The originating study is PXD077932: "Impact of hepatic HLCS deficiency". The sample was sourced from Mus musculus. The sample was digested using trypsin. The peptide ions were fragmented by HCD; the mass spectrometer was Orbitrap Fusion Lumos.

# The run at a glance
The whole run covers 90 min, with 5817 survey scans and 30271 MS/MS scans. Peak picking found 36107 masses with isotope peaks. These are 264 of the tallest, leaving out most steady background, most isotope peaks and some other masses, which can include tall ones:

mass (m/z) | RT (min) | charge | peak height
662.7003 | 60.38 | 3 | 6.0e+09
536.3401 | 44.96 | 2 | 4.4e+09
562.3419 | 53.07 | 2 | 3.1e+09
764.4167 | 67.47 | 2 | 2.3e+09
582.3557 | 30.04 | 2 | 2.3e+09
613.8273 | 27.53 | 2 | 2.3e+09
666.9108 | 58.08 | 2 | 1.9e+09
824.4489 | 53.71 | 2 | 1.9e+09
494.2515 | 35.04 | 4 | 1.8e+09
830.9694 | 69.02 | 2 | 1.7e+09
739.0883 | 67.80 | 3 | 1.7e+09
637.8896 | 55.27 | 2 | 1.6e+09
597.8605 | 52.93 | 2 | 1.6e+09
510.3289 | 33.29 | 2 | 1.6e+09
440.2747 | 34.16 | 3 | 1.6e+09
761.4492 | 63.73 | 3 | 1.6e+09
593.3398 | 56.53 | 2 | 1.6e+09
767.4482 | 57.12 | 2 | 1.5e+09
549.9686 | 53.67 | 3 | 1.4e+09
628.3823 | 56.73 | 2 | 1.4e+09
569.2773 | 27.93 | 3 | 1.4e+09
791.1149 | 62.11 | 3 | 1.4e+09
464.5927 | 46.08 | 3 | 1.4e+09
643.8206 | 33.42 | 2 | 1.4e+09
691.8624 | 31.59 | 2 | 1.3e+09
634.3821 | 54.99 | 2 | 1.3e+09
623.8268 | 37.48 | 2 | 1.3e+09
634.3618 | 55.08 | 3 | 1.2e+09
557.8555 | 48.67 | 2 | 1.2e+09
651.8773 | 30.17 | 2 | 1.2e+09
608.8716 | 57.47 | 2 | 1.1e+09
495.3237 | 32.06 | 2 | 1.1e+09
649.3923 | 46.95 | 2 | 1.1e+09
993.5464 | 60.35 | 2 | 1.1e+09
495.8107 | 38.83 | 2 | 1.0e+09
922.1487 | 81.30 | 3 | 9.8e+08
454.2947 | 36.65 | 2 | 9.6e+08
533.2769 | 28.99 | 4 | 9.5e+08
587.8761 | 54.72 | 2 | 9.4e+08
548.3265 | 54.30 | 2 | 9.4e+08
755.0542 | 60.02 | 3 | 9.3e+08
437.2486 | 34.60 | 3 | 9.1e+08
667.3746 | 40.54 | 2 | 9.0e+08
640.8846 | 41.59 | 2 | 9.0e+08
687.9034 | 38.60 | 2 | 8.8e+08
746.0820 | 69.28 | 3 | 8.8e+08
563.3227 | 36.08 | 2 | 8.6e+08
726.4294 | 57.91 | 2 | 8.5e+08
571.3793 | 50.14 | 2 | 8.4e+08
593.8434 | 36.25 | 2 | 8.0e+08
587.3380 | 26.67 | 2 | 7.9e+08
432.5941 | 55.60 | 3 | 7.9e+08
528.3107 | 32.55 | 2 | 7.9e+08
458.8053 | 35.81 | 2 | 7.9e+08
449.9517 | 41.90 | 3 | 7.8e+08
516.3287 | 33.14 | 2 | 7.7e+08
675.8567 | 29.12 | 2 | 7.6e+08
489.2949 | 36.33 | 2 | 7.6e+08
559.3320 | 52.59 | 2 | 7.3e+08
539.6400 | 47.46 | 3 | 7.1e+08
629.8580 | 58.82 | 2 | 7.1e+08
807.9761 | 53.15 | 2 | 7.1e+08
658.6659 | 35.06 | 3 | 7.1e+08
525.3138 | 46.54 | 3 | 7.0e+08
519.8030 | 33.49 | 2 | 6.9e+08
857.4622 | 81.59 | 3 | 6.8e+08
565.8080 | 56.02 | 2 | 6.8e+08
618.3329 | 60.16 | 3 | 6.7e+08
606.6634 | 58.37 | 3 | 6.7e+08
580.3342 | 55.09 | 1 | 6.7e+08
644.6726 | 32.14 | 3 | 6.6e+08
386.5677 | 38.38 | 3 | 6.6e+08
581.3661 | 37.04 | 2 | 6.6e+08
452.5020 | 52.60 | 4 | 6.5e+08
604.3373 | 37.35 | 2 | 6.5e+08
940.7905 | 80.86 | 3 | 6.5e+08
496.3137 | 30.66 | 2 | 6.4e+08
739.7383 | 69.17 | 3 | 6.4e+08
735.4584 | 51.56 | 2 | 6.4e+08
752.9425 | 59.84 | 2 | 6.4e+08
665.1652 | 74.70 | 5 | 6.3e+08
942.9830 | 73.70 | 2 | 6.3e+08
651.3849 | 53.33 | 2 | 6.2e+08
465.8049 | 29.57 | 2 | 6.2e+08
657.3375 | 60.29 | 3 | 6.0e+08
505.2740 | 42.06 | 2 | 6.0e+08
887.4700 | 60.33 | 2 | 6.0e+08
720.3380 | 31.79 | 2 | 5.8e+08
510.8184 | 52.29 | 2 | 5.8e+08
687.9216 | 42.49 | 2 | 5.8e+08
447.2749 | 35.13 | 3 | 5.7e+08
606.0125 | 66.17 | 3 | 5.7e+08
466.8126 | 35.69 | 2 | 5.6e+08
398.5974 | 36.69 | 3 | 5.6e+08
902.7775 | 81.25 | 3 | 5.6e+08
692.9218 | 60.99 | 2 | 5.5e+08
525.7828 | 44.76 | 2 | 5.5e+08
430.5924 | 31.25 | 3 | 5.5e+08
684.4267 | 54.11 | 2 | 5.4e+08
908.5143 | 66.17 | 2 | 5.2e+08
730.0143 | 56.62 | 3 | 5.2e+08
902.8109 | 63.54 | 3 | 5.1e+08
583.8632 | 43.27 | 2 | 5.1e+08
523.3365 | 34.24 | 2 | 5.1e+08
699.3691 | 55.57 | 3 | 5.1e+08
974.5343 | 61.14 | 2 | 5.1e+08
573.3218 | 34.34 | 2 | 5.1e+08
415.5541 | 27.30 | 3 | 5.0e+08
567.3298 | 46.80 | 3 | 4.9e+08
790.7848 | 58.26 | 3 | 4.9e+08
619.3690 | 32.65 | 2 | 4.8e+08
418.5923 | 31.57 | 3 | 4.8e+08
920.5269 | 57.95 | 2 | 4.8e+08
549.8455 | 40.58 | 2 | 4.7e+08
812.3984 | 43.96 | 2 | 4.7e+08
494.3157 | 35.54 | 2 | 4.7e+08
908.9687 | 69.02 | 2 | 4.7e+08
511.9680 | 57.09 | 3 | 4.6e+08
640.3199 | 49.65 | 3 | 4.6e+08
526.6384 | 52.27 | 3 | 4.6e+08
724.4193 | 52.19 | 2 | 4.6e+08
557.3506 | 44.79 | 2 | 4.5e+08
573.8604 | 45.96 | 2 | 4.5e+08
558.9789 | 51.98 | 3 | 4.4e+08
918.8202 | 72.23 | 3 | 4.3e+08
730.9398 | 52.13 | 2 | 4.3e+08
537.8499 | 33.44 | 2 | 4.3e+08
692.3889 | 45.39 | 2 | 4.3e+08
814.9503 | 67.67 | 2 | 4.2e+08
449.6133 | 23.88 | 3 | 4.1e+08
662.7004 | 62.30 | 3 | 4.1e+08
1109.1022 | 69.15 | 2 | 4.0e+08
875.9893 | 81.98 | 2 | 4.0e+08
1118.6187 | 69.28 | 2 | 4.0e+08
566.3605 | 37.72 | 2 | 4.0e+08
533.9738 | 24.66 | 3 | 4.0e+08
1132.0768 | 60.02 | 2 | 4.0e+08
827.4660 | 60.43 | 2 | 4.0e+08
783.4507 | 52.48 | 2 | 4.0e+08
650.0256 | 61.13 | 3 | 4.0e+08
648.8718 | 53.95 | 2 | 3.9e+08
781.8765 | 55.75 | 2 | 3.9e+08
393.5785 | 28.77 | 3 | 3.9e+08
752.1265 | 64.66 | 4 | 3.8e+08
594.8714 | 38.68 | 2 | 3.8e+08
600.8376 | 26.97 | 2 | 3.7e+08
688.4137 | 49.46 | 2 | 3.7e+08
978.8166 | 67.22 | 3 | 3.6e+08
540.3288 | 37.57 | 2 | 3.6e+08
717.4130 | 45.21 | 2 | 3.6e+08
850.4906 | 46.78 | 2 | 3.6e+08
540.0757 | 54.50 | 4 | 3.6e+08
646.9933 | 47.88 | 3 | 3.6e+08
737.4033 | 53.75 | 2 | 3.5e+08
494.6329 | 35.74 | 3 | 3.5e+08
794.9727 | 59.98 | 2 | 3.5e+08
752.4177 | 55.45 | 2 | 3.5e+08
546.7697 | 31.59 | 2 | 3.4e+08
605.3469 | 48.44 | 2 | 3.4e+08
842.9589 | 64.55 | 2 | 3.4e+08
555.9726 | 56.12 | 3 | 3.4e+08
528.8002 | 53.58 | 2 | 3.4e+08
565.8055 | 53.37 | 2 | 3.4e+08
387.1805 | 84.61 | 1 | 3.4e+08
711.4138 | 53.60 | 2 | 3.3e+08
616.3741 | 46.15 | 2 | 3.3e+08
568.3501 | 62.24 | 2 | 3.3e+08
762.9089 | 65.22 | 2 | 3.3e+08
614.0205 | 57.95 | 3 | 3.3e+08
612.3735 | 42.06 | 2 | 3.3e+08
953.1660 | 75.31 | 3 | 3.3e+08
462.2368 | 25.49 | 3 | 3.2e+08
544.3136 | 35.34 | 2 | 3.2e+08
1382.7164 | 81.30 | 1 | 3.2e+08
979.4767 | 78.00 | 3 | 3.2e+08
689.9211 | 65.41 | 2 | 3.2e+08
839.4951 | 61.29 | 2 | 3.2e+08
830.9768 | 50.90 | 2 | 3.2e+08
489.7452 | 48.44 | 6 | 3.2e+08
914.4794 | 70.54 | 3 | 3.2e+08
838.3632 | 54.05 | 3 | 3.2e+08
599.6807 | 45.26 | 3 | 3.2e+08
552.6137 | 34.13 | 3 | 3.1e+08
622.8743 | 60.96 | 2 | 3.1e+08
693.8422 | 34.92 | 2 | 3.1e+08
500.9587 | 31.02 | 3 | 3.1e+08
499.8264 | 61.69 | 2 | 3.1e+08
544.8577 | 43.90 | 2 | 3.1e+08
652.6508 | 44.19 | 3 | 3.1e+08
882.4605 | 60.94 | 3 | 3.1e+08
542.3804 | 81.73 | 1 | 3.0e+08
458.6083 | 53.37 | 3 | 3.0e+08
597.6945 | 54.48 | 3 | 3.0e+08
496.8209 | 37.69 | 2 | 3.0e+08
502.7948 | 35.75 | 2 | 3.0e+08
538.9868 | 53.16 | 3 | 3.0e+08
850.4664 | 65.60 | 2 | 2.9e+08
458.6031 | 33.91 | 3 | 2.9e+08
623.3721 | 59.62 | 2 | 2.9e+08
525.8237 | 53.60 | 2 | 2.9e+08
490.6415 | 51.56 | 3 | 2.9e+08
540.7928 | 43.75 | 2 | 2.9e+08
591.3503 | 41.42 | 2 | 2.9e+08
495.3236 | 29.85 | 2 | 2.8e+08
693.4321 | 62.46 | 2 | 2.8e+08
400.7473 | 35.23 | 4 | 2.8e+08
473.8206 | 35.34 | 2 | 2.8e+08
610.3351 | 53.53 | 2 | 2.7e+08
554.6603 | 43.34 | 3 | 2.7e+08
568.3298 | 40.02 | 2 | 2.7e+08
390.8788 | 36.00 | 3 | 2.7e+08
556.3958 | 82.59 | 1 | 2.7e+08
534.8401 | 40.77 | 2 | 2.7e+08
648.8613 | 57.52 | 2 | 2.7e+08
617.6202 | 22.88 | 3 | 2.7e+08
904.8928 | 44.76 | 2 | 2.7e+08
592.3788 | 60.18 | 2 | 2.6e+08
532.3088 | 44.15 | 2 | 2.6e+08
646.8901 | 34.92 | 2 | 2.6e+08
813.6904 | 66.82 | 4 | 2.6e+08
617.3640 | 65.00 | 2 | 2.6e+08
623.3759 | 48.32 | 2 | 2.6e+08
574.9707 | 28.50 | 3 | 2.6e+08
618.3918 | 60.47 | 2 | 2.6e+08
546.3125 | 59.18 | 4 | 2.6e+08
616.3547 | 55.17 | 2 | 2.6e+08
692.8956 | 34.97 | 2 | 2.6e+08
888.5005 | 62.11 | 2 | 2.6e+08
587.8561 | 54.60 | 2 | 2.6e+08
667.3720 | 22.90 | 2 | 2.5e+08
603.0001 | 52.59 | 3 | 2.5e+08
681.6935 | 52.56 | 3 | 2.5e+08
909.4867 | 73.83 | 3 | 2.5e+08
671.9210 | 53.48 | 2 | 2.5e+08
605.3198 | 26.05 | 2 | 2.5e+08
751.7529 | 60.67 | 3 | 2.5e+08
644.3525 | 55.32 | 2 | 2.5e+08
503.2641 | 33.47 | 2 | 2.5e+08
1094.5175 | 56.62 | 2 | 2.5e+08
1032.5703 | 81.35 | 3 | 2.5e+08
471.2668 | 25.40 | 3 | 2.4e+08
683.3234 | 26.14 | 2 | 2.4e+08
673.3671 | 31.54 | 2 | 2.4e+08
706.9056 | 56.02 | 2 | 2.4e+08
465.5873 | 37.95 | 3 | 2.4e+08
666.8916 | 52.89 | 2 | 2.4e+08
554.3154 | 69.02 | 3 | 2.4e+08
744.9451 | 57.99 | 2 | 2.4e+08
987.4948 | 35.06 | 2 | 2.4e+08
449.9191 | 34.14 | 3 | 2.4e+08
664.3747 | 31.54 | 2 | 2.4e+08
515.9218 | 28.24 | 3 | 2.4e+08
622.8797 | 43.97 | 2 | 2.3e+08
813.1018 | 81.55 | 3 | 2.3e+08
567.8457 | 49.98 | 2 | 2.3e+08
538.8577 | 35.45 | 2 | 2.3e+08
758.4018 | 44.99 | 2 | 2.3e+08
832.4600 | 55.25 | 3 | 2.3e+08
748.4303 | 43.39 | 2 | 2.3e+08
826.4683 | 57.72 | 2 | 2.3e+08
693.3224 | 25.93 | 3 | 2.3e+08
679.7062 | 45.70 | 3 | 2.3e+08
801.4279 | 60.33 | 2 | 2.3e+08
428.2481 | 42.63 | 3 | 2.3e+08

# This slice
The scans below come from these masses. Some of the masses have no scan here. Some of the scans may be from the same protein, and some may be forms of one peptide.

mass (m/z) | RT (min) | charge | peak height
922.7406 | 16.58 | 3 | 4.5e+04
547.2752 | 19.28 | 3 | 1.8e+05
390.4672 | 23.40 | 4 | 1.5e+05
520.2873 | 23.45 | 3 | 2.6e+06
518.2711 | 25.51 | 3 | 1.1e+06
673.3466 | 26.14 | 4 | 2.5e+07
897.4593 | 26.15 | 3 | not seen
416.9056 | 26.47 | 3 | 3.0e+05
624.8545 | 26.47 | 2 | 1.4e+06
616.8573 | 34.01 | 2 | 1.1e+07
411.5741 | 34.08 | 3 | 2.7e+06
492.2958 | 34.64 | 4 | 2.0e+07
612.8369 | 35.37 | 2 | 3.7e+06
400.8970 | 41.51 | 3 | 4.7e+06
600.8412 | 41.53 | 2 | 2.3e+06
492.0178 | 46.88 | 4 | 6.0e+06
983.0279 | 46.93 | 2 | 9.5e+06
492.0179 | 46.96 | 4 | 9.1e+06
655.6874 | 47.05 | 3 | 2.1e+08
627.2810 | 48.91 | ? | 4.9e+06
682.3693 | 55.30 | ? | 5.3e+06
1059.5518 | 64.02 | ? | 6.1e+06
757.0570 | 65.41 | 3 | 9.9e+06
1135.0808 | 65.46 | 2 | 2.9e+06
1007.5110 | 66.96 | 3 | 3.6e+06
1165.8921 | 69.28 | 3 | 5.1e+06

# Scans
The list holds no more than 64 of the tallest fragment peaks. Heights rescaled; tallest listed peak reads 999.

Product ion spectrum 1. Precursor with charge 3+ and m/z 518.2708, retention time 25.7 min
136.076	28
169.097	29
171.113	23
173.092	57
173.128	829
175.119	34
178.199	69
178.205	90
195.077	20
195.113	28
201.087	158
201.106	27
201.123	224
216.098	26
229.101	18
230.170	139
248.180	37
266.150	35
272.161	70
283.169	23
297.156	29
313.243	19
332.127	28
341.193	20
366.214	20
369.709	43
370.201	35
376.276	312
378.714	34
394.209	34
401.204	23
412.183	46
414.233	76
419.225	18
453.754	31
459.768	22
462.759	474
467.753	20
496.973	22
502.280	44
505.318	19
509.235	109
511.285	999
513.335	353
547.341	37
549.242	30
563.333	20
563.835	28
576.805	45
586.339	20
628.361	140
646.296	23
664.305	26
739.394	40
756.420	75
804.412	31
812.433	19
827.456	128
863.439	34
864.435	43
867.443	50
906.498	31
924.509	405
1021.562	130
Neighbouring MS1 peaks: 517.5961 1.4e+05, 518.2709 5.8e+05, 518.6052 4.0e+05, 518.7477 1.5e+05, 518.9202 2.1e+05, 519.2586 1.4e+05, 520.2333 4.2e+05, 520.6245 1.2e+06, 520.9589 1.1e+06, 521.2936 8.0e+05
Interpretation: TVAEMPPAQDHK[TMT6plex]
Conf.: confident
Next best: nothing close
From: Trifunctional purine biosynthetic protein adenosine-3 (Gart, Q64737)
Peak assignments: 376.28 [y1], 513.34 [y2], 628.36 [y3], 756.42 [y4], 378.71 [y4++], 827.46 [y5], 414.23 [y5++], 924.51 [y6], 462.76 [y6++], 1021.56 [y7], 511.29 [y7++], 576.81 [y8++], 201.12 [b2], 272.16 [b3], 401.20 [b4], 739.39 [y4-NH3], 369.71 [y4-H2O++], 370.20 [y4-NH3++], 906.50 [y6-H2O], 453.75 [y6-H2O++], 502.28 [y7-H2O++], 173.13 [a2], 169.10 [internal PA], 171.11 [internal VA], 173.09 [internal AE-CO], 195.11 [internal PP], 201.09 [internal AE], 201.11 [internal MP-CO], 229.10 [internal MP], 266.15 [internal PPA], 297.16 [internal PAQ], 332.13 [internal AEM], 394.21 [internal PPAQ], 412.18 [internal PAQD], 509.24 [internal PPAQD], 549.24 [internal PAQDH], 646.30 [internal PPAQDH], 230.17 [cleaved tag]

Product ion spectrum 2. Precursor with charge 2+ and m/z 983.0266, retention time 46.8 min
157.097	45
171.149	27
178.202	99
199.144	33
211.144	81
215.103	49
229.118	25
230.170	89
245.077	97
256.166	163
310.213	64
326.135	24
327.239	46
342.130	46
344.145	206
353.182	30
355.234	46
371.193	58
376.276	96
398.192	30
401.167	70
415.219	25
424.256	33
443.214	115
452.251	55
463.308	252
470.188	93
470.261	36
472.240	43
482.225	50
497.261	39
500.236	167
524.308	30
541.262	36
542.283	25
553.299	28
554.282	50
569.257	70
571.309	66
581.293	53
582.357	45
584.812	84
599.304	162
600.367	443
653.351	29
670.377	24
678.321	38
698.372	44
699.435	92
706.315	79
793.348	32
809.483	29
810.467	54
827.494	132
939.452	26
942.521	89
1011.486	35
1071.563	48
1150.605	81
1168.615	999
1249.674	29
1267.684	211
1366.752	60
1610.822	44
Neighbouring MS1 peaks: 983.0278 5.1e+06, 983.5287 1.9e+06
Interpretation: VGVVDEVVPEDQVHSK[TMT6plex]
Conf.: confident
Next best: nothing close
From: Enoyl-CoA delta isomerase 1, mitochondrial (Eci1, P42125)
Peak assignments: 376.28 [y1], 463.31 [y2], 600.37 [y3], 699.44 [y4], 827.49 [y5], 942.52 [y6], 1071.56 [y7], 1168.62 [y8], 584.81 [y8++], 1267.68 [y9], 1366.75 [y10], 1610.82 [y12], 157.10 [b2], 256.17 [b3], 355.23 [b4], 470.26 [b5], 599.30 [b6], 698.37 [b7], 582.36 [y3-H2O], 809.48 [y5-H2O], 810.47 [y5-NH3], 1150.61 [y8-H2O], 1249.67 [y9-H2O], 452.25 [b5-H2O], 581.29 [b6-H2O], 327.24 [a4], 571.31 [a6], 670.38 [a7], 171.15 [internal VV-CO], 199.14 [internal VV], 215.10 [internal VD], 229.12 [internal EV], 245.08 [internal DE], 326.14 [internal VDE-H2O], 342.13 [internal PED], 344.15 [internal VDE], 371.19 [internal GVVD], 443.21 [internal VVDE], 470.19 [internal PEDQ], 569.26 [internal PEDQV], 706.32 [internal PEDQVH], 230.17 [cleaved tag]

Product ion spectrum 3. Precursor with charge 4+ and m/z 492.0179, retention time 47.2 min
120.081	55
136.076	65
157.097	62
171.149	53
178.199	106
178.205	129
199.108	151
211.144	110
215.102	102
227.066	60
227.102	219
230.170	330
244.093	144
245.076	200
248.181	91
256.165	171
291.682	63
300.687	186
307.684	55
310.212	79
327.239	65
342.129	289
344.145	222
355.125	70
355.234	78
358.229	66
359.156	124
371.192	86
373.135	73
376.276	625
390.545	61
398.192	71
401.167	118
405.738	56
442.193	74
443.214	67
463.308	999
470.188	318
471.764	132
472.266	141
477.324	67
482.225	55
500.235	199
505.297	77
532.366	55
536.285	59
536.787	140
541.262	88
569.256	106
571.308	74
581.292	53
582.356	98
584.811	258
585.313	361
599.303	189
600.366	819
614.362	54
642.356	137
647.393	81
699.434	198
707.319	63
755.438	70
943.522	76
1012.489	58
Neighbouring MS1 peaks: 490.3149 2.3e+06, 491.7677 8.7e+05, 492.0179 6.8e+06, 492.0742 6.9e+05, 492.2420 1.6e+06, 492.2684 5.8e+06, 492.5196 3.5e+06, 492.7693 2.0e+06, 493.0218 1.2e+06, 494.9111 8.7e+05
The same neutral mass as scan 2, at another charge and at about the same time. Shared peaks include that scan's b3, b4, b6, y1, y2, y3, y4 and y8++.
Interpretation: VGVVDEVVPEDQVHSK[TMT6plex]
Conf.: confident
Next best: nothing close
From: Enoyl-CoA delta isomerase 1, mitochondrial (Eci1, P42125)
Peak assignments: 376.28 [y1], 463.31 [y2], 600.37 [y3], 300.69 [y3++], 699.43 [y4], 471.76 [y6++], 536.29 [y7++], 584.81 [y8++], 157.10 [b2], 256.17 [b3], 355.23 [b4], 599.30 [b6], 582.36 [y3-H2O], 291.68 [y3-H2O++], 405.74 [y5-NH3++], 581.29 [b6-H2O], 327.24 [a4], 571.31 [a6], 199.11 [internal PE-CO], 215.10 [internal VD], 227.07 [internal DE-H2O], 227.10 [internal PE], 244.09 [internal DQ], 245.08 [internal DE], 342.13 [internal PED], 344.15 [internal VDE], 355.13 [internal EDQ-H2O], 371.19 [internal GVVD], 373.14 [internal EDQ], 443.21 [internal VVDE], 470.19 [internal PEDQ], 569.26 [internal PEDQV], 230.17 [cleaved tag], 472.27 [y6++ isotope], 585.31 [y8++ isotope]

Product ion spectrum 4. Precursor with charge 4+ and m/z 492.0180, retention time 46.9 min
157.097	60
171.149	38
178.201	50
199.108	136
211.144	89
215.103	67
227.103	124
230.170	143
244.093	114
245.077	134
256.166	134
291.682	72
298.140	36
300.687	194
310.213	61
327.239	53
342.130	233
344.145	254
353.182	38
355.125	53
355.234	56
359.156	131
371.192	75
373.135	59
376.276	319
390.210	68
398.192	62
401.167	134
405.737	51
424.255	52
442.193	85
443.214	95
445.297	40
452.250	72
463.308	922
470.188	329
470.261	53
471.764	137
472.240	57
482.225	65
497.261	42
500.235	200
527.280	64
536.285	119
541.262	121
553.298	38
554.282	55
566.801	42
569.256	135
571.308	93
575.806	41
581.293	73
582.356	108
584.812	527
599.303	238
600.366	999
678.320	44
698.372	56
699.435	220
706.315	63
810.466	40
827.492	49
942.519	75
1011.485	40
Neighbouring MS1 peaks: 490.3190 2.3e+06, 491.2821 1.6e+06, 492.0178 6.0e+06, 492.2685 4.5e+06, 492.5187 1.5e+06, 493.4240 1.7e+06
Same precursor as scan 3 and at about the same time. The peaks in common include that scan's y1, y2, y3, y3++, y4, y6++, y7++ and y8++.
Interpretation: VGVVDEVVPEDQVHSK[TMT6plex]
Conf.: confident
Next best: nothing close
From: Enoyl-CoA delta isomerase 1, mitochondrial (Eci1, P42125)
Peak assignments: 376.28 [y1], 463.31 [y2], 600.37 [y3], 300.69 [y3++], 699.44 [y4], 827.49 [y5], 942.52 [y6], 471.76 [y6++], 536.29 [y7++], 584.81 [y8++], 390.21 [y8+++], 157.10 [b2], 256.17 [b3], 355.23 [b4], 470.26 [b5], 599.30 [b6], 698.37 [b7], 445.30 [y2-H2O], 582.36 [y3-H2O], 291.68 [y3-H2O++], 810.47 [y5-NH3], 405.74 [y5-NH3++], 527.28 [y7-H2O++], 575.81 [y8-H2O++], 452.25 [b5-H2O], 581.29 [b6-H2O], 327.24 [a4], 571.31 [a6], 199.11 [internal PE-CO], 215.10 [internal VD], 227.10 [internal PE], 244.09 [internal DQ], 245.08 [internal DE], 342.13 [internal PED], 344.15 [internal VDE], 355.13 [internal EDQ-H2O], 371.19 [internal GVVD], 373.14 [internal EDQ], 443.21 [internal VVDE], 470.19 [internal PEDQ], 569.26 [internal PEDQV], 706.32 [internal PEDQVH], 230.17 [cleaved tag]

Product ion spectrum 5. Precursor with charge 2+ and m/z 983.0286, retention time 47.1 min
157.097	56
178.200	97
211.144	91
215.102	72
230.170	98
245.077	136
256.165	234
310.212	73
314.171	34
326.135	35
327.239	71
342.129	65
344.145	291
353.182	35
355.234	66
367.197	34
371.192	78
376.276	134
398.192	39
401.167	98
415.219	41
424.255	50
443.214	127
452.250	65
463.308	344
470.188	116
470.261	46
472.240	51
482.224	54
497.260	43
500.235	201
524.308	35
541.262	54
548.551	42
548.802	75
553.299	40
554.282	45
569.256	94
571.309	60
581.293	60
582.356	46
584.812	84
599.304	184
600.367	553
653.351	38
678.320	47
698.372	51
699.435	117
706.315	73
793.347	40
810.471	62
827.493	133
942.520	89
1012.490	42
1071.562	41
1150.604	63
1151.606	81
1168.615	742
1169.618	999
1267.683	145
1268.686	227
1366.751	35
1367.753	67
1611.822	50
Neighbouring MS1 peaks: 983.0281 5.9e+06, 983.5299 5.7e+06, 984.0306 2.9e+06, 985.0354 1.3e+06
The same neutral mass as scan 3, at another charge and at about the same time. Recurring here: that scan's b3, b4, b6, y1, y2, y3, y4 and y8++.
Interpretation: VGVVDEVVPEDQVHSK[TMT6plex]
Conf.: confident
Next best: nothing close
From: Enoyl-CoA delta isomerase 1, mitochondrial (Eci1, P42125)
Peak assignments: 376.28 [y1], 463.31 [y2], 600.37 [y3], 699.44 [y4], 827.49 [y5], 942.52 [y6], 1071.56 [y7], 1168.62 [y8], 584.81 [y8++], 1267.68 [y9], 1366.75 [y10], 157.10 [b2], 256.17 [b3], 355.23 [b4], 470.26 [b5], 599.30 [b6], 698.37 [b7], 582.36 [y3-H2O], 810.47 [y5-NH3], 1150.60 [y8-H2O], 452.25 [b5-H2O], 581.29 [b6-H2O], 327.24 [a4], 571.31 [a6], 215.10 [internal VD], 245.08 [internal DE], 314.17 [internal VVD], 326.14 [internal VDE-H2O], 342.13 [internal PED], 344.15 [internal VDE], 371.19 [internal GVVD], 443.21 [internal VVDE], 470.19 [internal PEDQ], 569.26 [internal PEDQV], 706.32 [internal PEDQVH], 230.17 [cleaved tag], 1151.61 [y8-H2O isotope], 1169.62 [y8 isotope]

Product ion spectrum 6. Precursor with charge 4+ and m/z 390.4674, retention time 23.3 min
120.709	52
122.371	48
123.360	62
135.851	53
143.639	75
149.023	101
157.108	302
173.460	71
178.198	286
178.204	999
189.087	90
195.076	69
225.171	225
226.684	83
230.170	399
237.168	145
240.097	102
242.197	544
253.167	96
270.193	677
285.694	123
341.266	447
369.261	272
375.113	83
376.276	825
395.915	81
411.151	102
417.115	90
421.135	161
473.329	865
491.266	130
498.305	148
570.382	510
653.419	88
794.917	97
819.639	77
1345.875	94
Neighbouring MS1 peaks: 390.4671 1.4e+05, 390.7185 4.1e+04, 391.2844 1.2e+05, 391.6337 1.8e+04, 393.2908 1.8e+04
Interpretation: RIVEQDTM[Oxidation]PPK[TMT6plex]
Conf.: confident
Next best: nothing close
From: ATP-dependent RNA helicase DDX3X (Ddx3x, Q62167) (or a close relative)
Peak assignments: 376.28 [y1], 473.33 [y2], 237.17 [y2++], 570.38 [y3], 285.69 [y3++], 270.19 [b2], 369.26 [b3], 498.31 [b4], 653.42 [y4-CH4SO], 253.17 [b2-NH3], 242.20 [a2], 341.27 [a3], 230.17 [cleaved tag]

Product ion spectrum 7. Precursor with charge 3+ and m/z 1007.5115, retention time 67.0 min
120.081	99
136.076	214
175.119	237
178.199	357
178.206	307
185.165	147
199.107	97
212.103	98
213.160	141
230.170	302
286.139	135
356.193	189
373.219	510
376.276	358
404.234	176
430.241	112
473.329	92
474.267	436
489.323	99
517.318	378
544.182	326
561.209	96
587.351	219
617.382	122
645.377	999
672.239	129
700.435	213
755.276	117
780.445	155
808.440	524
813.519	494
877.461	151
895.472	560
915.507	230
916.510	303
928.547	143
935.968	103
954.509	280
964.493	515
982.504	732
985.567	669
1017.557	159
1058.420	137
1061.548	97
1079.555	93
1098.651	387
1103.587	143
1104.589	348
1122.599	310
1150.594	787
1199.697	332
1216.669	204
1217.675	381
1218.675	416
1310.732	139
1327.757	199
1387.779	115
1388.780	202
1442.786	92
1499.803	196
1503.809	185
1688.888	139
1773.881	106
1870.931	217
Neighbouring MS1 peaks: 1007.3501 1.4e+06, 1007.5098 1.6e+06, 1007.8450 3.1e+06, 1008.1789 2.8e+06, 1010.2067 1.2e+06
Interpretation: [TMT6plex]-SSLQYSSPAPGGC[Carbamidomethyl]GDQTLGDLLLTPTR
Conf.: confident
Next best: nothing close
From: Trifunctional purine biosynthetic protein adenosine-3 (Gart, Q64737)
Peak assignments: 175.12 [y1], 373.22 [y3], 474.27 [y4], 587.35 [y5], 700.44 [y6], 813.52 [y7], 928.55 [y8], 985.57 [y9], 1098.65 [y10], 1199.70 [y11], 1327.76 [y12], 1442.79 [y13], 1499.80 [y14], 1773.88 [y17], 1870.93 [y18], 935.97 [y18++], 404.23 [b2], 517.32 [b3], 645.38 [b4], 808.44 [b5], 895.47 [b6], 982.50 [b7], 1079.56 [b8], 1150.59 [b9], 356.19 [y3-NH3], 1310.73 [y12-NH3], 877.46 [b6-H2O], 964.49 [b7-H2O], 1061.55 [b8-H2O], 489.32 [a3], 617.38 [a4], 780.45 [a5], 954.51 [a7], 1122.60 [a9], 199.11 [internal TP], 212.10 [internal PGG], 286.14 [internal LGD], 544.18 [internal PGGC[Carbamidomethyl]GD], 136.08 [imm. Y], 230.17 [cleaved tag]

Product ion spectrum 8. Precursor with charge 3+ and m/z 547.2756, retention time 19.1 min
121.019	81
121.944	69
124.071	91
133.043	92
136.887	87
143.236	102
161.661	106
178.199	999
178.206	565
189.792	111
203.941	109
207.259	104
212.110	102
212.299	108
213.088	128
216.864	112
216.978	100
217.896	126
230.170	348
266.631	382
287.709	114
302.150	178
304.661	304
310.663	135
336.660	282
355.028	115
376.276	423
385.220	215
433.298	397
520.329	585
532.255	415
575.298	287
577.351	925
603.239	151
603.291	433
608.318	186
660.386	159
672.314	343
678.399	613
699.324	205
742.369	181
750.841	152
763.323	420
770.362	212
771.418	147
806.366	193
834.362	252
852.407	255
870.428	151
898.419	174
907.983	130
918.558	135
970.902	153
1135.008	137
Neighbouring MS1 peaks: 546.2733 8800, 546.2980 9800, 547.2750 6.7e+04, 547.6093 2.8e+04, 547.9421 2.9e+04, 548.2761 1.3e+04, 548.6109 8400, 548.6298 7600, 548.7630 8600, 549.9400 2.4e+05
Interpretation: RDLM[Oxidation]AC[Carbamidomethyl]AQTGSGK[TMT6plex]
Conf.: confident
Next best: nothing close
From: ATP-dependent RNA helicase DDX3X (Ddx3x, Q62167) (or a close relative)
Peak assignments: 376.28 [y1], 433.30 [y2], 520.33 [y3], 577.35 [y4], 678.40 [y5], 385.22 [b3], 532.26 [b4], 266.63 [b4++], 603.29 [b5], 302.15 [b5++], 763.32 [b6], 834.36 [b7], 660.39 [y5-H2O], 699.32 [b6-CH4SO], 770.36 [b7-CH4SO], 898.42 [b8-CH4SO], 575.30 [a5], 806.37 [a7], 133.04 [imm. C(cam)], 230.17 [cleaved tag]

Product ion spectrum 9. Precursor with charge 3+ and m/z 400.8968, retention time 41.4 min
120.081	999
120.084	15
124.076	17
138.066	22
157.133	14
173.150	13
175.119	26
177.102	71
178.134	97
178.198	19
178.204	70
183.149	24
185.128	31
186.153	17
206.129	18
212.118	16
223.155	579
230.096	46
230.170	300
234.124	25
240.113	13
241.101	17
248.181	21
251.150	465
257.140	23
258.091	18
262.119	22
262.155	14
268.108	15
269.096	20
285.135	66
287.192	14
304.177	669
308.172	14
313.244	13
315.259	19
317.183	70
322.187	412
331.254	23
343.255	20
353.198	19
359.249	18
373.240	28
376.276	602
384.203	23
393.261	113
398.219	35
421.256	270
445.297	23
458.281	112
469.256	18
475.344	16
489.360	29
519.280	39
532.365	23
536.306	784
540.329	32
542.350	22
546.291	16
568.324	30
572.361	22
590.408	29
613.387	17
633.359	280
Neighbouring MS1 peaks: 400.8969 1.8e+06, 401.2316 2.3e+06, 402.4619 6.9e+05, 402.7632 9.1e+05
Interpretation: HIAVFPC[Carbamidomethyl]K[TMT6plex]
Conf.: confident
Next best: nothing close
From: Eukaryotic translation initiation factor 5B (Eif5b, Q05D44)
Peak assignments: 376.28 [y1], 536.31 [y2], 633.36 [y3], 317.18 [y3++], 251.15 [b2], 322.19 [b3], 421.26 [b4], 568.32 [b5], 359.25 [y1-NH3], 519.28 [y2-NH3], 304.18 [b3-H2O], 223.16 [a2], 393.26 [a4], 540.33 [a5], 157.13 [internal IA-CO], 185.13 [internal IA], 230.10 [internal PC[Carbamidomethyl]-CO], 258.09 [internal PC[Carbamidomethyl]], 120.08 [imm. F], 230.17 [cleaved tag]

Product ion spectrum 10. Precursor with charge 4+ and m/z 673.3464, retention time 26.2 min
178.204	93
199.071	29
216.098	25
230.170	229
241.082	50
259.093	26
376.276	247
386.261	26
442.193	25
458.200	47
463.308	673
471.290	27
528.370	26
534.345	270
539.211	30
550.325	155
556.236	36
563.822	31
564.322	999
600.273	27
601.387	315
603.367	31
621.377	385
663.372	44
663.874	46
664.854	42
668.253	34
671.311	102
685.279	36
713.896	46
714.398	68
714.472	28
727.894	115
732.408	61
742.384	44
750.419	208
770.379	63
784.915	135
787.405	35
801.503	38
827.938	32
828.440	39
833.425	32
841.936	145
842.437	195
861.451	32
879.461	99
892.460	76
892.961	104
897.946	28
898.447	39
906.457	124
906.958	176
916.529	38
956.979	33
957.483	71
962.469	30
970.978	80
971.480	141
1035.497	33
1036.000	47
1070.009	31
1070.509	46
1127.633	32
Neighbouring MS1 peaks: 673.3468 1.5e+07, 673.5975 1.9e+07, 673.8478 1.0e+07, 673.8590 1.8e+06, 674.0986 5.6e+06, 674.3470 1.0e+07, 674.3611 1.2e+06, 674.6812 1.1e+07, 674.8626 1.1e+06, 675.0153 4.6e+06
Interpretation: ADRDAAAVK[TMT6plex]PTENNEEESASK[TMT6plex]
Conf.: confident
Next best: nothing close
From: Eukaryotic translation initiation factor 5B (Eif5b, Q05D44)
Peak assignments: 376.28 [y1], 463.31 [y2], 534.35 [y3], 621.38 [y4], 750.42 [y5], 879.46 [y6], 458.20 [b4], 600.27 [b6], 671.31 [b7], 770.38 [b8], 1127.63 [b9], 564.32 [b9++], 663.37 [b11++], 727.89 [b12++], 784.92 [b13++], 841.94 [b14++], 906.46 [b15++], 970.98 [b16++], 1035.50 [b17++], 603.37 [y4-H2O], 732.41 [y5-H2O], 861.45 [y6-H2O], 833.43 [b14-NH3++], 897.95 [b15-NH3++], 962.47 [b16-NH3++], 1070.01 [b18-H2O++], 1070.51 [b18-NH3++], 742.38 [a8], 241.08 [internal EE-H2O], 259.09 [internal EE], 442.19 [internal PTEN], 528.37 [internal AVK[TMT6plex]], 556.24 [internal PTENN], 685.28 [internal PTENNE], 230.17 [cleaved tag], 663.87 [b11++ isotope], 842.44 [b14++ isotope], 898.45 [b15-NH3++ isotope], 906.96 [b15++ isotope], 971.48 [b16++ isotope], 1036.00 [b17++ isotope]

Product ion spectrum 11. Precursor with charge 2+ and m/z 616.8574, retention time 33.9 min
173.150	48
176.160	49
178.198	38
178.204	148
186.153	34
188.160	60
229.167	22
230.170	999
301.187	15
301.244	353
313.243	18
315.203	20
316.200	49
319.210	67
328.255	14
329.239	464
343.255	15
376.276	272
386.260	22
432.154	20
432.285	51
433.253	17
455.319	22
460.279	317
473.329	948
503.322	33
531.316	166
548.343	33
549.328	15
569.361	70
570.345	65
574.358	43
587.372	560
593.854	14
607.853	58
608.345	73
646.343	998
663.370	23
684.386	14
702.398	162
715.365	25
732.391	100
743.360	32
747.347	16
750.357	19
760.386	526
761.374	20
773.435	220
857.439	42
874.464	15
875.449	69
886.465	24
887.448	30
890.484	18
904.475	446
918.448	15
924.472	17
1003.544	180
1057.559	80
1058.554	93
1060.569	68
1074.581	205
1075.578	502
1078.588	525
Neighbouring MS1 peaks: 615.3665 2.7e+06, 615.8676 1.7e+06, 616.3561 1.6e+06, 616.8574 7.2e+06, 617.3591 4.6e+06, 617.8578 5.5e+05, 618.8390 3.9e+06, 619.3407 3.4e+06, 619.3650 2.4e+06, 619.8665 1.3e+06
Interpretation: [TMT6plex]-VMADNPK[TMT6plex]
Conf.: confident
Next best: nothing close
From: Enoyl-CoA delta isomerase 1, mitochondrial (Eci1, P42125)
Peak assignments: 376.28 [y1], 473.33 [y2], 587.37 [y3], 702.40 [y4], 773.44 [y5], 904.48 [y6], 329.24 [b1], 460.28 [b2], 531.32 [b3], 646.34 [b4], 760.39 [b5], 857.44 [b6], 455.32 [y2-H2O], 569.36 [y3-H2O], 570.35 [y3-NH3], 684.39 [y4-H2O], 886.47 [y6-H2O], 887.45 [y6-NH3], 743.36 [b5-NH3], 301.24 [a1], 432.29 [a2], 503.32 [a3], 732.39 [a5], 607.85 [parent-H2O++], 608.35 [parent-NH3++], 432.15 [internal MADN], 230.17 [cleaved tag]

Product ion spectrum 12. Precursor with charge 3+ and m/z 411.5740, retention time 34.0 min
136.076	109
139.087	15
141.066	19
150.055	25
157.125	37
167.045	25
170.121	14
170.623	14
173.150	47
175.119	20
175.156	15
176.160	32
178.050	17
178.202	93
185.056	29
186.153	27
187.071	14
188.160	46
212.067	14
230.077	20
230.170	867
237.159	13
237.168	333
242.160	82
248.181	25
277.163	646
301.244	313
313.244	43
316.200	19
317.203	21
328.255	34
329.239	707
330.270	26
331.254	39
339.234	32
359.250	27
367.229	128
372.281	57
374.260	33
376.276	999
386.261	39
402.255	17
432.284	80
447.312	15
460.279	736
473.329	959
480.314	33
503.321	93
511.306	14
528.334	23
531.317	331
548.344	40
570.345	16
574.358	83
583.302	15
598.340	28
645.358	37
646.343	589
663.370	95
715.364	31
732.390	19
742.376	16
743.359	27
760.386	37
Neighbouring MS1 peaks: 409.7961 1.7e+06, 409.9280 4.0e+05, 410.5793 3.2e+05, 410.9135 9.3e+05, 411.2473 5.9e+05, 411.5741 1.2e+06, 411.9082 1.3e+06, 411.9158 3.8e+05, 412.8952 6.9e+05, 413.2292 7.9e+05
Same neutral mass as scan 11, at another charge and at about the same time. Recurring here: that scan's b1, b2, b3, b4, b5, y1 and y2.
Interpretation: [TMT6plex]-VMADNPK[TMT6plex]
Conf.: confident
Next best: nothing close
From: Enoyl-CoA delta isomerase 1, mitochondrial (Eci1, P42125)
Peak assignments: 376.28 [y1], 473.33 [y2], 237.17 [y2++], 329.24 [b1], 460.28 [b2], 531.32 [b3], 646.34 [b4], 760.39 [b5], 359.25 [y1-NH3], 570.35 [y3-NH3], 742.38 [b5-H2O], 743.36 [b5-NH3], 301.24 [a1], 432.28 [a2], 503.32 [a3], 732.39 [a5], 187.07 [internal AD], 230.08 [internal DN], 230.17 [cleaved tag]

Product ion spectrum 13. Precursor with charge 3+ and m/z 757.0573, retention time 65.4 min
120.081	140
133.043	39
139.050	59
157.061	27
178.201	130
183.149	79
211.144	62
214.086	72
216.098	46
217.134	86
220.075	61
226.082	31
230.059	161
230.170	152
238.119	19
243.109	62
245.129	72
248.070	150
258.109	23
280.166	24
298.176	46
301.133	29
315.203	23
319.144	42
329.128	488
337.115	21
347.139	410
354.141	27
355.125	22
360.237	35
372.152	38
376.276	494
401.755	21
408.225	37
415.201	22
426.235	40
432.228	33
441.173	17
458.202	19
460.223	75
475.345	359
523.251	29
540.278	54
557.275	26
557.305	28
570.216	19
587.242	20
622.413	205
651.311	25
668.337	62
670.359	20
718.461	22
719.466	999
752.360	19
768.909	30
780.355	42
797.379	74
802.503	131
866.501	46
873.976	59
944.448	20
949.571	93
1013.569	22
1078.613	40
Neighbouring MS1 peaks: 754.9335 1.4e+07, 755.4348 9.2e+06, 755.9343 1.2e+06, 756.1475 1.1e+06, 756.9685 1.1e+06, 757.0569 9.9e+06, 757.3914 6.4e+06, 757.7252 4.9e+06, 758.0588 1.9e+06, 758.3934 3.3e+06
Interpretation: C[Carbamidomethyl]SVLPLSQNQEFM[Oxidation]PFVK[TMT6plex]
Conf.: confident
Next best: nothing close
From: Glycine--tRNA ligase (Gars1, Q9CZD3)
Peak assignments: 376.28 [y1], 475.35 [y2], 622.41 [y3], 719.47 [y4], 360.24 [y4++], 866.50 [y5], 1013.57 [y6], 248.07 [b2], 347.14 [b3], 460.22 [b4], 557.28 [b5], 670.36 [b6], 802.50 [y5-CH4SO], 949.57 [y6-CH4SO], 1078.61 [y7-CH4SO], 230.06 [b2-H2O], 329.13 [b3-H2O], 133.04 [a1], 220.08 [a2], 319.14 [a3], 432.23 [a4], 183.15 [internal LP-CO], 211.14 [internal LP], 216.10 [internal SQ], 217.13 [internal PF-CO], 243.11 [internal QN], 245.13 [internal PF], 258.11 [internal QE], 280.17 [internal PLS-H2O], 298.18 [internal PLS], 354.14 [internal NQE-H2O], 372.15 [internal NQE], 426.24 [internal PLSQ], 458.20 [internal SQNQ], 540.28 [internal PLSQN], 668.34 [internal PLSQNQ], 120.08 [imm. F], 230.17 [cleaved tag]

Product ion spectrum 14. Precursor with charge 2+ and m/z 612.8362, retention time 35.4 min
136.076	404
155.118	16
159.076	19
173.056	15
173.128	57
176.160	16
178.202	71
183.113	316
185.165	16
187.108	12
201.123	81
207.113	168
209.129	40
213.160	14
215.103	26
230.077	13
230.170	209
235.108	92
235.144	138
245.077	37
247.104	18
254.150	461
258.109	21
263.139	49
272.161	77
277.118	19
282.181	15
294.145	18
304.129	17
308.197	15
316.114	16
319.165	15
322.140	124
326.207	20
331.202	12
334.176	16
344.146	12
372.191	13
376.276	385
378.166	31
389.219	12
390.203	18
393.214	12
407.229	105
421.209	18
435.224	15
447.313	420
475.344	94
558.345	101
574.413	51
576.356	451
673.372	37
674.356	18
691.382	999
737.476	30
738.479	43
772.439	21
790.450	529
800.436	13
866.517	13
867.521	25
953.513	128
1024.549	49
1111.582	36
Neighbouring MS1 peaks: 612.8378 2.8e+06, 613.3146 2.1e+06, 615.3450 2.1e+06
Interpretation: LSAYVDEAK[TMT6plex]
Conf.: confident
Next best: nothing close
From: APOBEC1 complementation factor (A1cf, Q5YD48)
Peak assignments: 376.28 [y1], 447.31 [y2], 576.36 [y3], 691.38 [y4], 790.45 [y5], 953.51 [y6], 1024.55 [y7], 1111.58 [y8], 201.12 [b2], 272.16 [b3], 435.22 [b4], 558.35 [y3-H2O], 673.37 [y4-H2O], 674.36 [y4-NH3], 772.44 [y5-H2O], 183.11 [b2-H2O], 254.15 [b3-H2O], 173.13 [a2], 407.23 [a4], 159.08 [internal SA], 187.11 [internal VD-CO], 207.11 [internal AY-CO], 215.10 [internal VD], 235.11 [internal AY], 235.14 [internal YV-CO], 245.08 [internal DE], 263.14 [internal YV], 304.13 [internal SAY-H2O], 316.11 [internal DEA], 322.14 [internal SAY], 334.18 [internal AYV], 344.15 [internal VDE], 378.17 [internal YVD], 421.21 [internal SAYV], 136.08 [imm. Y], 230.17 [cleaved tag]

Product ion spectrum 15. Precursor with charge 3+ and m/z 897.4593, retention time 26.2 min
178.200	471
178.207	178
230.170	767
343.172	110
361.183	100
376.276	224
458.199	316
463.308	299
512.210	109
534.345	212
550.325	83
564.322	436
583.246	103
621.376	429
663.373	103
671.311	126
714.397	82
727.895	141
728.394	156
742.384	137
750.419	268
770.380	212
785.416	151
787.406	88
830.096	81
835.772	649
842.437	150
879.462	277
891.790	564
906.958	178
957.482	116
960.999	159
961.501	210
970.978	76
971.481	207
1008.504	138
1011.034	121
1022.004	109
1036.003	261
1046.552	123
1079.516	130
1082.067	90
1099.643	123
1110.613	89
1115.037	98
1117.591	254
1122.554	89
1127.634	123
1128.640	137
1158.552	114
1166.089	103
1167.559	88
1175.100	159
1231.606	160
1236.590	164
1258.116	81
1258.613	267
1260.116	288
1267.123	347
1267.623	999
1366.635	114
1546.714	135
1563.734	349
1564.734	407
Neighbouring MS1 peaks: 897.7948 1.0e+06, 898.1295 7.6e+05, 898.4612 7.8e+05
Same neutral mass as scan 10, at another charge and at about the same time. Shared peaks include that scan's b12++, b16++, y1, y2, y3, y4, y5 and y6.
Interpretation: ADRDAAAVK[TMT6plex]PTENNEEESASK[TMT6plex]
Conf.: confident
Next best: nothing close
From: Eukaryotic translation initiation factor 5B (Eif5b, Q05D44)
Peak assignments: 376.28 [y1], 463.31 [y2], 534.35 [y3], 621.38 [y4], 750.42 [y5], 879.46 [y6], 1008.50 [y7], 1122.55 [y8], 1236.59 [y9], 1563.73 [y12], 961.00 [y13++], 343.17 [b3], 458.20 [b4], 671.31 [b7], 770.38 [b8], 1127.63 [b9], 564.32 [b9++], 663.37 [b11++], 727.90 [b12++], 970.98 [b16++], 1546.71 [y12-NH3], 1166.09 [y18-NH3++], 512.21 [b5-NH3], 583.25 [b6-NH3], 1110.61 [b9-NH3], 742.38 [a8], 1099.64 [a9], 891.79 [parent-NH3+++], 230.17 [cleaved tag], 728.39 [b12++ isotope], 961.50 [y13++ isotope], 1128.64 [b9 isotope], 1564.73 [y12 isotope]

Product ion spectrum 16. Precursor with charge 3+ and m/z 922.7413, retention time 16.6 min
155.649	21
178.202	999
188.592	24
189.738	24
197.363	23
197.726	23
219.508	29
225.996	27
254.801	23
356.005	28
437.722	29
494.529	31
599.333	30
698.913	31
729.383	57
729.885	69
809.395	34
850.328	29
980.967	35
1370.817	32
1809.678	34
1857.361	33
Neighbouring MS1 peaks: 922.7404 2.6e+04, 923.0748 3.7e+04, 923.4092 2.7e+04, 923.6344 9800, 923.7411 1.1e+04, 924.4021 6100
Interpretation: not identified

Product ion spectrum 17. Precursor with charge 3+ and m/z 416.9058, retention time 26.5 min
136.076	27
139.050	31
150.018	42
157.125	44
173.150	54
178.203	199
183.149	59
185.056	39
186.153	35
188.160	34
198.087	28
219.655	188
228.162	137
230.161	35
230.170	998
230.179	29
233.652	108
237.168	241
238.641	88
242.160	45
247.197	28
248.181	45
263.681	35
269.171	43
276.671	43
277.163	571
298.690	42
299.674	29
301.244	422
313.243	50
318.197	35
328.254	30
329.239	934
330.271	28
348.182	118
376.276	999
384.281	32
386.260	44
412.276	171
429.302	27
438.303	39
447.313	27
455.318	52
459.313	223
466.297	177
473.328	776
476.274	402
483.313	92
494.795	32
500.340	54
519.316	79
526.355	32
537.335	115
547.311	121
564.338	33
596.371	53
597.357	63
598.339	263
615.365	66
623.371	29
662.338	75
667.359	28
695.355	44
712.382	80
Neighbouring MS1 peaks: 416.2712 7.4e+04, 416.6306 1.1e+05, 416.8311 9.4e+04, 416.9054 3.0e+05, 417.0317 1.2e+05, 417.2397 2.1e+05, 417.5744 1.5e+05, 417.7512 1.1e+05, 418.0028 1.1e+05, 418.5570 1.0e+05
Against scan 11, the neutral mass is about 16.00 Da heavier. Shared peaks include that scan's b1, y1 and y2. Moved by the same mass: that scan's b2 to 476.27, b3 to 547.31, b4 to 662.34.
Interpretation: [TMT6plex]-VM[Oxidation]ADNPK[TMT6plex]
Conf.: confident
Next best: nothing close
From: Enoyl-CoA delta isomerase 1, mitochondrial (Eci1, P42125)
Peak assignments: 376.28 [y1], 473.33 [y2], 237.17 [y2++], 329.24 [b1], 476.27 [b2], 547.31 [b3], 662.34 [b4], 455.32 [y2-H2O], 412.28 [b2-CH4SO], 483.31 [b3-CH4SO], 598.34 [b4-CH4SO], 712.38 [b5-CH4SO], 301.24 [a1], 519.32 [a3], 230.17 [cleaved tag]

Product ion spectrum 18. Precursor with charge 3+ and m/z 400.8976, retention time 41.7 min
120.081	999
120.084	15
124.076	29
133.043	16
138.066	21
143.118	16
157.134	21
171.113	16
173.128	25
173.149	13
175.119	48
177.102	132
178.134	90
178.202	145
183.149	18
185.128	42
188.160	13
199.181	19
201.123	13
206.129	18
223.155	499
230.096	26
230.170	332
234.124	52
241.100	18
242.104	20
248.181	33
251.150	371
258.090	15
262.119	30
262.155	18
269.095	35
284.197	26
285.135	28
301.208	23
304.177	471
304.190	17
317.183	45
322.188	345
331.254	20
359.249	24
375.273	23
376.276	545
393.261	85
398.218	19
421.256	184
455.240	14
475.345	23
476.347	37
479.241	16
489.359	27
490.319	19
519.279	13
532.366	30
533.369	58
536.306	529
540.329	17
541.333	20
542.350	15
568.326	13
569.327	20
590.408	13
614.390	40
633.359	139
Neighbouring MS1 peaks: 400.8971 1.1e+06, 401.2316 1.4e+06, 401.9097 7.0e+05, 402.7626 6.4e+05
Same precursor as scan 9 and at about the same time. Recurring here: that scan's b2, b3, b4, b5, y1, y2, y3 and y3++.
Interpretation: HIAVFPC[Carbamidomethyl]K[TMT6plex]
Conf.: confident
Next best: nothing close
From: Eukaryotic translation initiation factor 5B (Eif5b, Q05D44)
Peak assignments: 376.28 [y1], 536.31 [y2], 633.36 [y3], 317.18 [y3++], 251.15 [b2], 322.19 [b3], 421.26 [b4], 568.33 [b5], 359.25 [y1-NH3], 519.28 [y2-NH3], 304.18 [b3-H2O], 223.16 [a2], 393.26 [a4], 540.33 [a5], 143.12 [internal AV-CO], 157.13 [internal IA-CO], 171.11 [internal AV], 185.13 [internal IA], 230.10 [internal PC[Carbamidomethyl]-CO], 258.09 [internal PC[Carbamidomethyl]], 284.20 [internal IAV], 120.08 [imm. F], 133.04 [imm. C(cam)], 230.17 [cleaved tag]

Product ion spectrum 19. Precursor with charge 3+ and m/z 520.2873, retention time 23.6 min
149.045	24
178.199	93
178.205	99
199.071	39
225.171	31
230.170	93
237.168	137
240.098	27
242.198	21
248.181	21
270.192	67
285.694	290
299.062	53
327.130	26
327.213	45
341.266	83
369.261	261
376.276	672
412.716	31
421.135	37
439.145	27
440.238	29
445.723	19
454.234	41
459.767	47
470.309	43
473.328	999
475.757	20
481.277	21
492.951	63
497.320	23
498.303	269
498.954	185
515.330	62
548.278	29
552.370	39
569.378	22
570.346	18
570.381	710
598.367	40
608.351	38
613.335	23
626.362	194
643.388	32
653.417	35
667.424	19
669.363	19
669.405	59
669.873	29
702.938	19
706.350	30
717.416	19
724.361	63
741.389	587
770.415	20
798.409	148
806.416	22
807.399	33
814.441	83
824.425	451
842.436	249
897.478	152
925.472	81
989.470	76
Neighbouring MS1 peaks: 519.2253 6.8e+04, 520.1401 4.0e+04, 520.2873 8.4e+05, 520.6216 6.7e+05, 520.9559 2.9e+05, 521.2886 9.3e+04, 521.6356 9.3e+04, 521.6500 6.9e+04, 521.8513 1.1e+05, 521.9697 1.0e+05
Same neutral mass as scan 6, in a different charge state and at about the same time. Recurring here: that scan's b2, b3, b4, y1, y2, y2++, y3 and y3++.
Interpretation: RIVEQDTM[Oxidation]PPK[TMT6plex]
Conf.: confident
Next best: nothing close
From: ATP-dependent RNA helicase DDX3X (Ddx3x, Q62167) (or a close relative)
Peak assignments: 376.28 [y1], 473.33 [y2], 237.17 [y2++], 570.38 [y3], 285.69 [y3++], 717.42 [y4], 270.19 [b2], 369.26 [b3], 498.30 [b4], 626.36 [b5], 741.39 [b6], 842.44 [b7], 989.47 [b8], 552.37 [y3-H2O], 653.42 [y4-CH4SO], 481.28 [b4-NH3], 608.35 [b5-H2O], 724.36 [b6-NH3], 824.43 [b7-H2O], 412.72 [b7-H2O++], 925.47 [b8-CH4SO], 242.20 [a2], 341.27 [a3], 470.31 [a4], 598.37 [a5], 814.44 [a7], 498.95 [parent-CH4SO+++], 230.17 [cleaved tag]

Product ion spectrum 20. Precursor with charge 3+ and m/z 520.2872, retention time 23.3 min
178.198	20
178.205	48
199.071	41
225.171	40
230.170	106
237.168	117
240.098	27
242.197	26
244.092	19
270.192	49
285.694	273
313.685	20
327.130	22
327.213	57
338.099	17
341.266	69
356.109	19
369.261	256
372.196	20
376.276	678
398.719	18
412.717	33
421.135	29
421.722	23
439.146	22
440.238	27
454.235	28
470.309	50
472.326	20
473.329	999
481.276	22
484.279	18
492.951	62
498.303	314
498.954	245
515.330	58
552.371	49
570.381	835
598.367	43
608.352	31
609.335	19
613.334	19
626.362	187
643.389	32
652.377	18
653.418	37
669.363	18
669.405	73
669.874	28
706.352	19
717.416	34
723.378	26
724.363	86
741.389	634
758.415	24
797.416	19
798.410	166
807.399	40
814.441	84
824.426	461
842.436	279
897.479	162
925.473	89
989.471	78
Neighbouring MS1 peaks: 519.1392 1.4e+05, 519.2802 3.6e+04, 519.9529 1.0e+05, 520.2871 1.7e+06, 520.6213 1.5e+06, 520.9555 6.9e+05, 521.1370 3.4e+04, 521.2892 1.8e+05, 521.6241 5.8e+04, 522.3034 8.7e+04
Same precursor as scan 19 and at about the same time. Shared peaks include scan 19's b7, b8, y1, y2, y2++, y3, y3++ and y4.
Interpretation: RIVEQDTM[Oxidation]PPK[TMT6plex]
Conf.: confident
Next best: nothing close
From: ATP-dependent RNA helicase DDX3X (Ddx3x, Q62167) (or a close relative)
Peak assignments: 376.28 [y1], 473.33 [y2], 237.17 [y2++], 570.38 [y3], 285.69 [y3++], 717.42 [y4], 270.19 [b2], 369.26 [b3], 498.30 [b4], 626.36 [b5], 313.69 [b5++], 741.39 [b6], 842.44 [b7], 421.72 [b7++], 989.47 [b8], 552.37 [y3-H2O], 653.42 [y4-CH4SO], 481.28 [b4-NH3], 608.35 [b5-H2O], 609.34 [b5-NH3], 723.38 [b6-H2O], 724.36 [b6-NH3], 824.43 [b7-H2O], 412.72 [b7-H2O++], 925.47 [b8-CH4SO], 242.20 [a2], 341.27 [a3], 470.31 [a4], 598.37 [a5], 814.44 [a7], 498.95 [parent-CH4SO+++], 244.09 [internal QD], 230.17 [cleaved tag]

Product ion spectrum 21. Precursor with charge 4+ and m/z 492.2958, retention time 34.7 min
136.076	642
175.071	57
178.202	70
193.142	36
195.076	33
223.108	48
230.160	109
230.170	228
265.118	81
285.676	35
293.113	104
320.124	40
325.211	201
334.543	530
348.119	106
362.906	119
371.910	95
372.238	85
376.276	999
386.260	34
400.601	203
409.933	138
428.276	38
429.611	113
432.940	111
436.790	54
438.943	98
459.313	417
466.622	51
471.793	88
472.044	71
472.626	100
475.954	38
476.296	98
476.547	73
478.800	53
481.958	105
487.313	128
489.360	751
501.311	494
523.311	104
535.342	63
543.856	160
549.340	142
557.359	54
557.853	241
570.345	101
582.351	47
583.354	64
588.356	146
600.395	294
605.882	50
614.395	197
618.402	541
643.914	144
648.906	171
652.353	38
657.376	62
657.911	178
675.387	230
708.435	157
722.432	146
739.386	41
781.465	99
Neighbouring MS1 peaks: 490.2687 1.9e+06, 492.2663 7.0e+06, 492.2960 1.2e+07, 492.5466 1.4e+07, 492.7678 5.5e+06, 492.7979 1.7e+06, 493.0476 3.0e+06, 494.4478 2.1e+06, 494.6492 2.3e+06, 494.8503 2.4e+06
Interpretation: [TMT6plex]-K[TMT6plex]REEILSEM[Oxidation]K[TMT6plex]
Conf.: confident
Next best: nothing close
From: APOBEC1 complementation factor (A1cf, Q5YD48)
Peak assignments: 376.28 [y1], 523.31 [y2], 652.35 [y3], 739.39 [y4], 436.79 [b3++], 501.31 [b4++], 334.54 [b4+++], 557.85 [b5++], 372.24 [b5+++], 614.40 [b6++], 409.93 [b6+++], 657.91 [b7++], 438.94 [b7+++], 722.43 [b8++], 481.96 [b8+++], 459.31 [y2-CH4SO], 588.36 [y3-CH4SO], 675.39 [y4-CH4SO], 428.28 [b3-NH3++], 549.34 [b5-NH3++], 605.88 [b6-NH3++], 648.91 [b7-H2O++], 476.30 [parent-CH4SO++++], 230.17 [cleaved tag], 476.55 [parent-CH4SO++++ isotope]

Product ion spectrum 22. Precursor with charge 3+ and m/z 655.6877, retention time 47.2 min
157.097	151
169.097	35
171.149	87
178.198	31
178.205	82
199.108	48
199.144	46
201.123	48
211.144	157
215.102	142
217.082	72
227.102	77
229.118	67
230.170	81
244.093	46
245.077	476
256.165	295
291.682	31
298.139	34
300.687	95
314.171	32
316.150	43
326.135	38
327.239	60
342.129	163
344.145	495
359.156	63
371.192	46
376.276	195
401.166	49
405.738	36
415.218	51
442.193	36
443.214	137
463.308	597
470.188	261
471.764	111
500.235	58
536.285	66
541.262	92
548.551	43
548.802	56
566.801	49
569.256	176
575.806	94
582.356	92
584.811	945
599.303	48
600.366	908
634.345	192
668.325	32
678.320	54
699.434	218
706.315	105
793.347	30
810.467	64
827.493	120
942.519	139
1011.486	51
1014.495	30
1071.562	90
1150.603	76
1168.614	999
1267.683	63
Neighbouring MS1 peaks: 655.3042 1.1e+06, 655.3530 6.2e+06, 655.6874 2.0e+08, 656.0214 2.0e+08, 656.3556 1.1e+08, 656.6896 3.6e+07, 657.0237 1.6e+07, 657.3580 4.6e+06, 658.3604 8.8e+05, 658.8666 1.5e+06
The same neutral mass as scan 3, in a different charge state and at about the same time. Recurring here: scan 3's y1, y2, y3, y3++, y4, y6++, y7++ and y8++.
Interpretation: VGVVDEVVPEDQVHSK[TMT6plex]
Conf.: confident
Next best: nothing close
From: Enoyl-CoA delta isomerase 1, mitochondrial (Eci1, P42125)
Peak assignments: 376.28 [y1], 463.31 [y2], 600.37 [y3], 300.69 [y3++], 699.43 [y4], 827.49 [y5], 942.52 [y6], 471.76 [y6++], 1071.56 [y7], 536.29 [y7++], 1168.61 [y8], 584.81 [y8++], 1267.68 [y9], 634.35 [y9++], 157.10 [b2], 256.17 [b3], 599.30 [b6], 582.36 [y3-H2O], 291.68 [y3-H2O++], 810.47 [y5-NH3], 405.74 [y5-NH3++], 1150.60 [y8-H2O], 575.81 [y8-H2O++], 171.15 [internal VV-CO], 199.11 [internal PE-CO], 199.14 [internal VV], 201.12 [internal EV-CO], 215.10 [internal VD], 217.08 [internal DE-CO], 227.10 [internal PE], 229.12 [internal EV], 244.09 [internal DQ], 245.08 [internal DE], 314.17 [internal VVD], 326.14 [internal VDE-H2O], 342.13 [internal PED], 344.15 [internal VDE], 371.19 [internal GVVD], 443.21 [internal VVDE], 470.19 [internal PEDQ], 569.26 [internal PEDQV], 706.32 [internal PEDQVH], 230.17 [cleaved tag]

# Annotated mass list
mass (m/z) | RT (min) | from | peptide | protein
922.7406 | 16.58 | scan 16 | no label | -
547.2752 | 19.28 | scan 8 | RDLM[Oxidation]AC[Carbamidomethyl]AQTGSGK[TMT6plex] | Ddx3x (or a close relative)
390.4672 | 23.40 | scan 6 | RIVEQDTM[Oxidation]PPK[TMT6plex] | Ddx3x (or a close relative)
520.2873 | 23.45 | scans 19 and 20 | RIVEQDTM[Oxidation]PPK[TMT6plex] | Ddx3x (or a close relative)
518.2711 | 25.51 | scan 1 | TVAEMPPAQDHK[TMT6plex] | Gart
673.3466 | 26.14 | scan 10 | ADRDAAAVK[TMT6plex]PTENNEEESASK[TMT6plex] | Eif5b
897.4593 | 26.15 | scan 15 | ADRDAAAVK[TMT6plex]PTENNEEESASK[TMT6plex] | Eif5b
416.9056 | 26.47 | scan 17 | [TMT6plex]-VM[Oxidation]ADNPK[TMT6plex] | Eci1
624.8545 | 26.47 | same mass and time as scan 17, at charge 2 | [TMT6plex]-VM[Oxidation]ADNPK[TMT6plex] | Eci1
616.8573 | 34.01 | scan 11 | [TMT6plex]-VMADNPK[TMT6plex] | Eci1
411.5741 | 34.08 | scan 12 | [TMT6plex]-VMADNPK[TMT6plex] | Eci1
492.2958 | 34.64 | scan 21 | [TMT6plex]-K[TMT6plex]REEILSEM[Oxidation]K[TMT6plex] | A1cf
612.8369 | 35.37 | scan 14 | LSAYVDEAK[TMT6plex] | A1cf
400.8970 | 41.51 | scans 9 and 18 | HIAVFPC[Carbamidomethyl]K[TMT6plex] | Eif5b
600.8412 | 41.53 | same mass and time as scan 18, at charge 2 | HIAVFPC[Carbamidomethyl]K[TMT6plex] | Eif5b
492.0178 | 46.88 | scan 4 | VGVVDEVVPEDQVHSK[TMT6plex] | Eci1
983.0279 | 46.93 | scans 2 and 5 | VGVVDEVVPEDQVHSK[TMT6plex] | Eci1
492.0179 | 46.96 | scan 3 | VGVVDEVVPEDQVHSK[TMT6plex] | Eci1
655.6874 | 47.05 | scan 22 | VGVVDEVVPEDQVHSK[TMT6plex] | Eci1
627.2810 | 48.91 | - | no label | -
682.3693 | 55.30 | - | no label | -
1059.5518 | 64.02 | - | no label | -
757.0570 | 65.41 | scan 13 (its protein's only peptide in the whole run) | C[Carbamidomethyl]SVLPLSQNQEFM[Oxidation]PFVK[TMT6plex] | Gars1 (rests on one peptide)
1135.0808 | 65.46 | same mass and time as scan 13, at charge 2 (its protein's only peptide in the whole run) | C[Carbamidomethyl]SVLPLSQNQEFM[Oxidation]PFVK[TMT6plex] | Gars1 (rests on one peptide)
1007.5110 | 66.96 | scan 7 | [TMT6plex]-SSLQYSSPAPGGC[Carbamidomethyl]GDQTLGDLLLTPTR | Gart
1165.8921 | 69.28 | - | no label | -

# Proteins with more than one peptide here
- Scans 1 and 7: 2 peptides of Trifunctional purine biosynthetic protein adenosine-3 (Gart, Q64737). These scans cover residues 208-219 and 634-660 of its 1010 residues.
- Scans 2, 3, 4, 5, 11, 12, 17 and 22: 2 peptides of Enoyl-CoA delta isomerase 1, mitochondrial (Eci1, P42125). These scans cover residues 152-158 and 207-222 of its 289 residues.
- Scans 6, 8, 19 and 20: 2 peptides of ATP-dependent RNA helicase DDX3X (Ddx3x, Q62167). These scans cover residues 218-230 and 363-373 of its 662 residues. Each could also come from a close relative.
- Scans 9, 10, 15 and 18: 2 peptides of Eukaryotic translation initiation factor 5B (Eif5b, Q05D44). These scans cover residues 74-94 and 1082-1089 of its 1216 residues.
- Scans 14 and 21: 2 peptides of APOBEC1 complementation factor (A1cf, Q5YD48). These scans cover residues 148-157 and 503-511 of its 595 residues.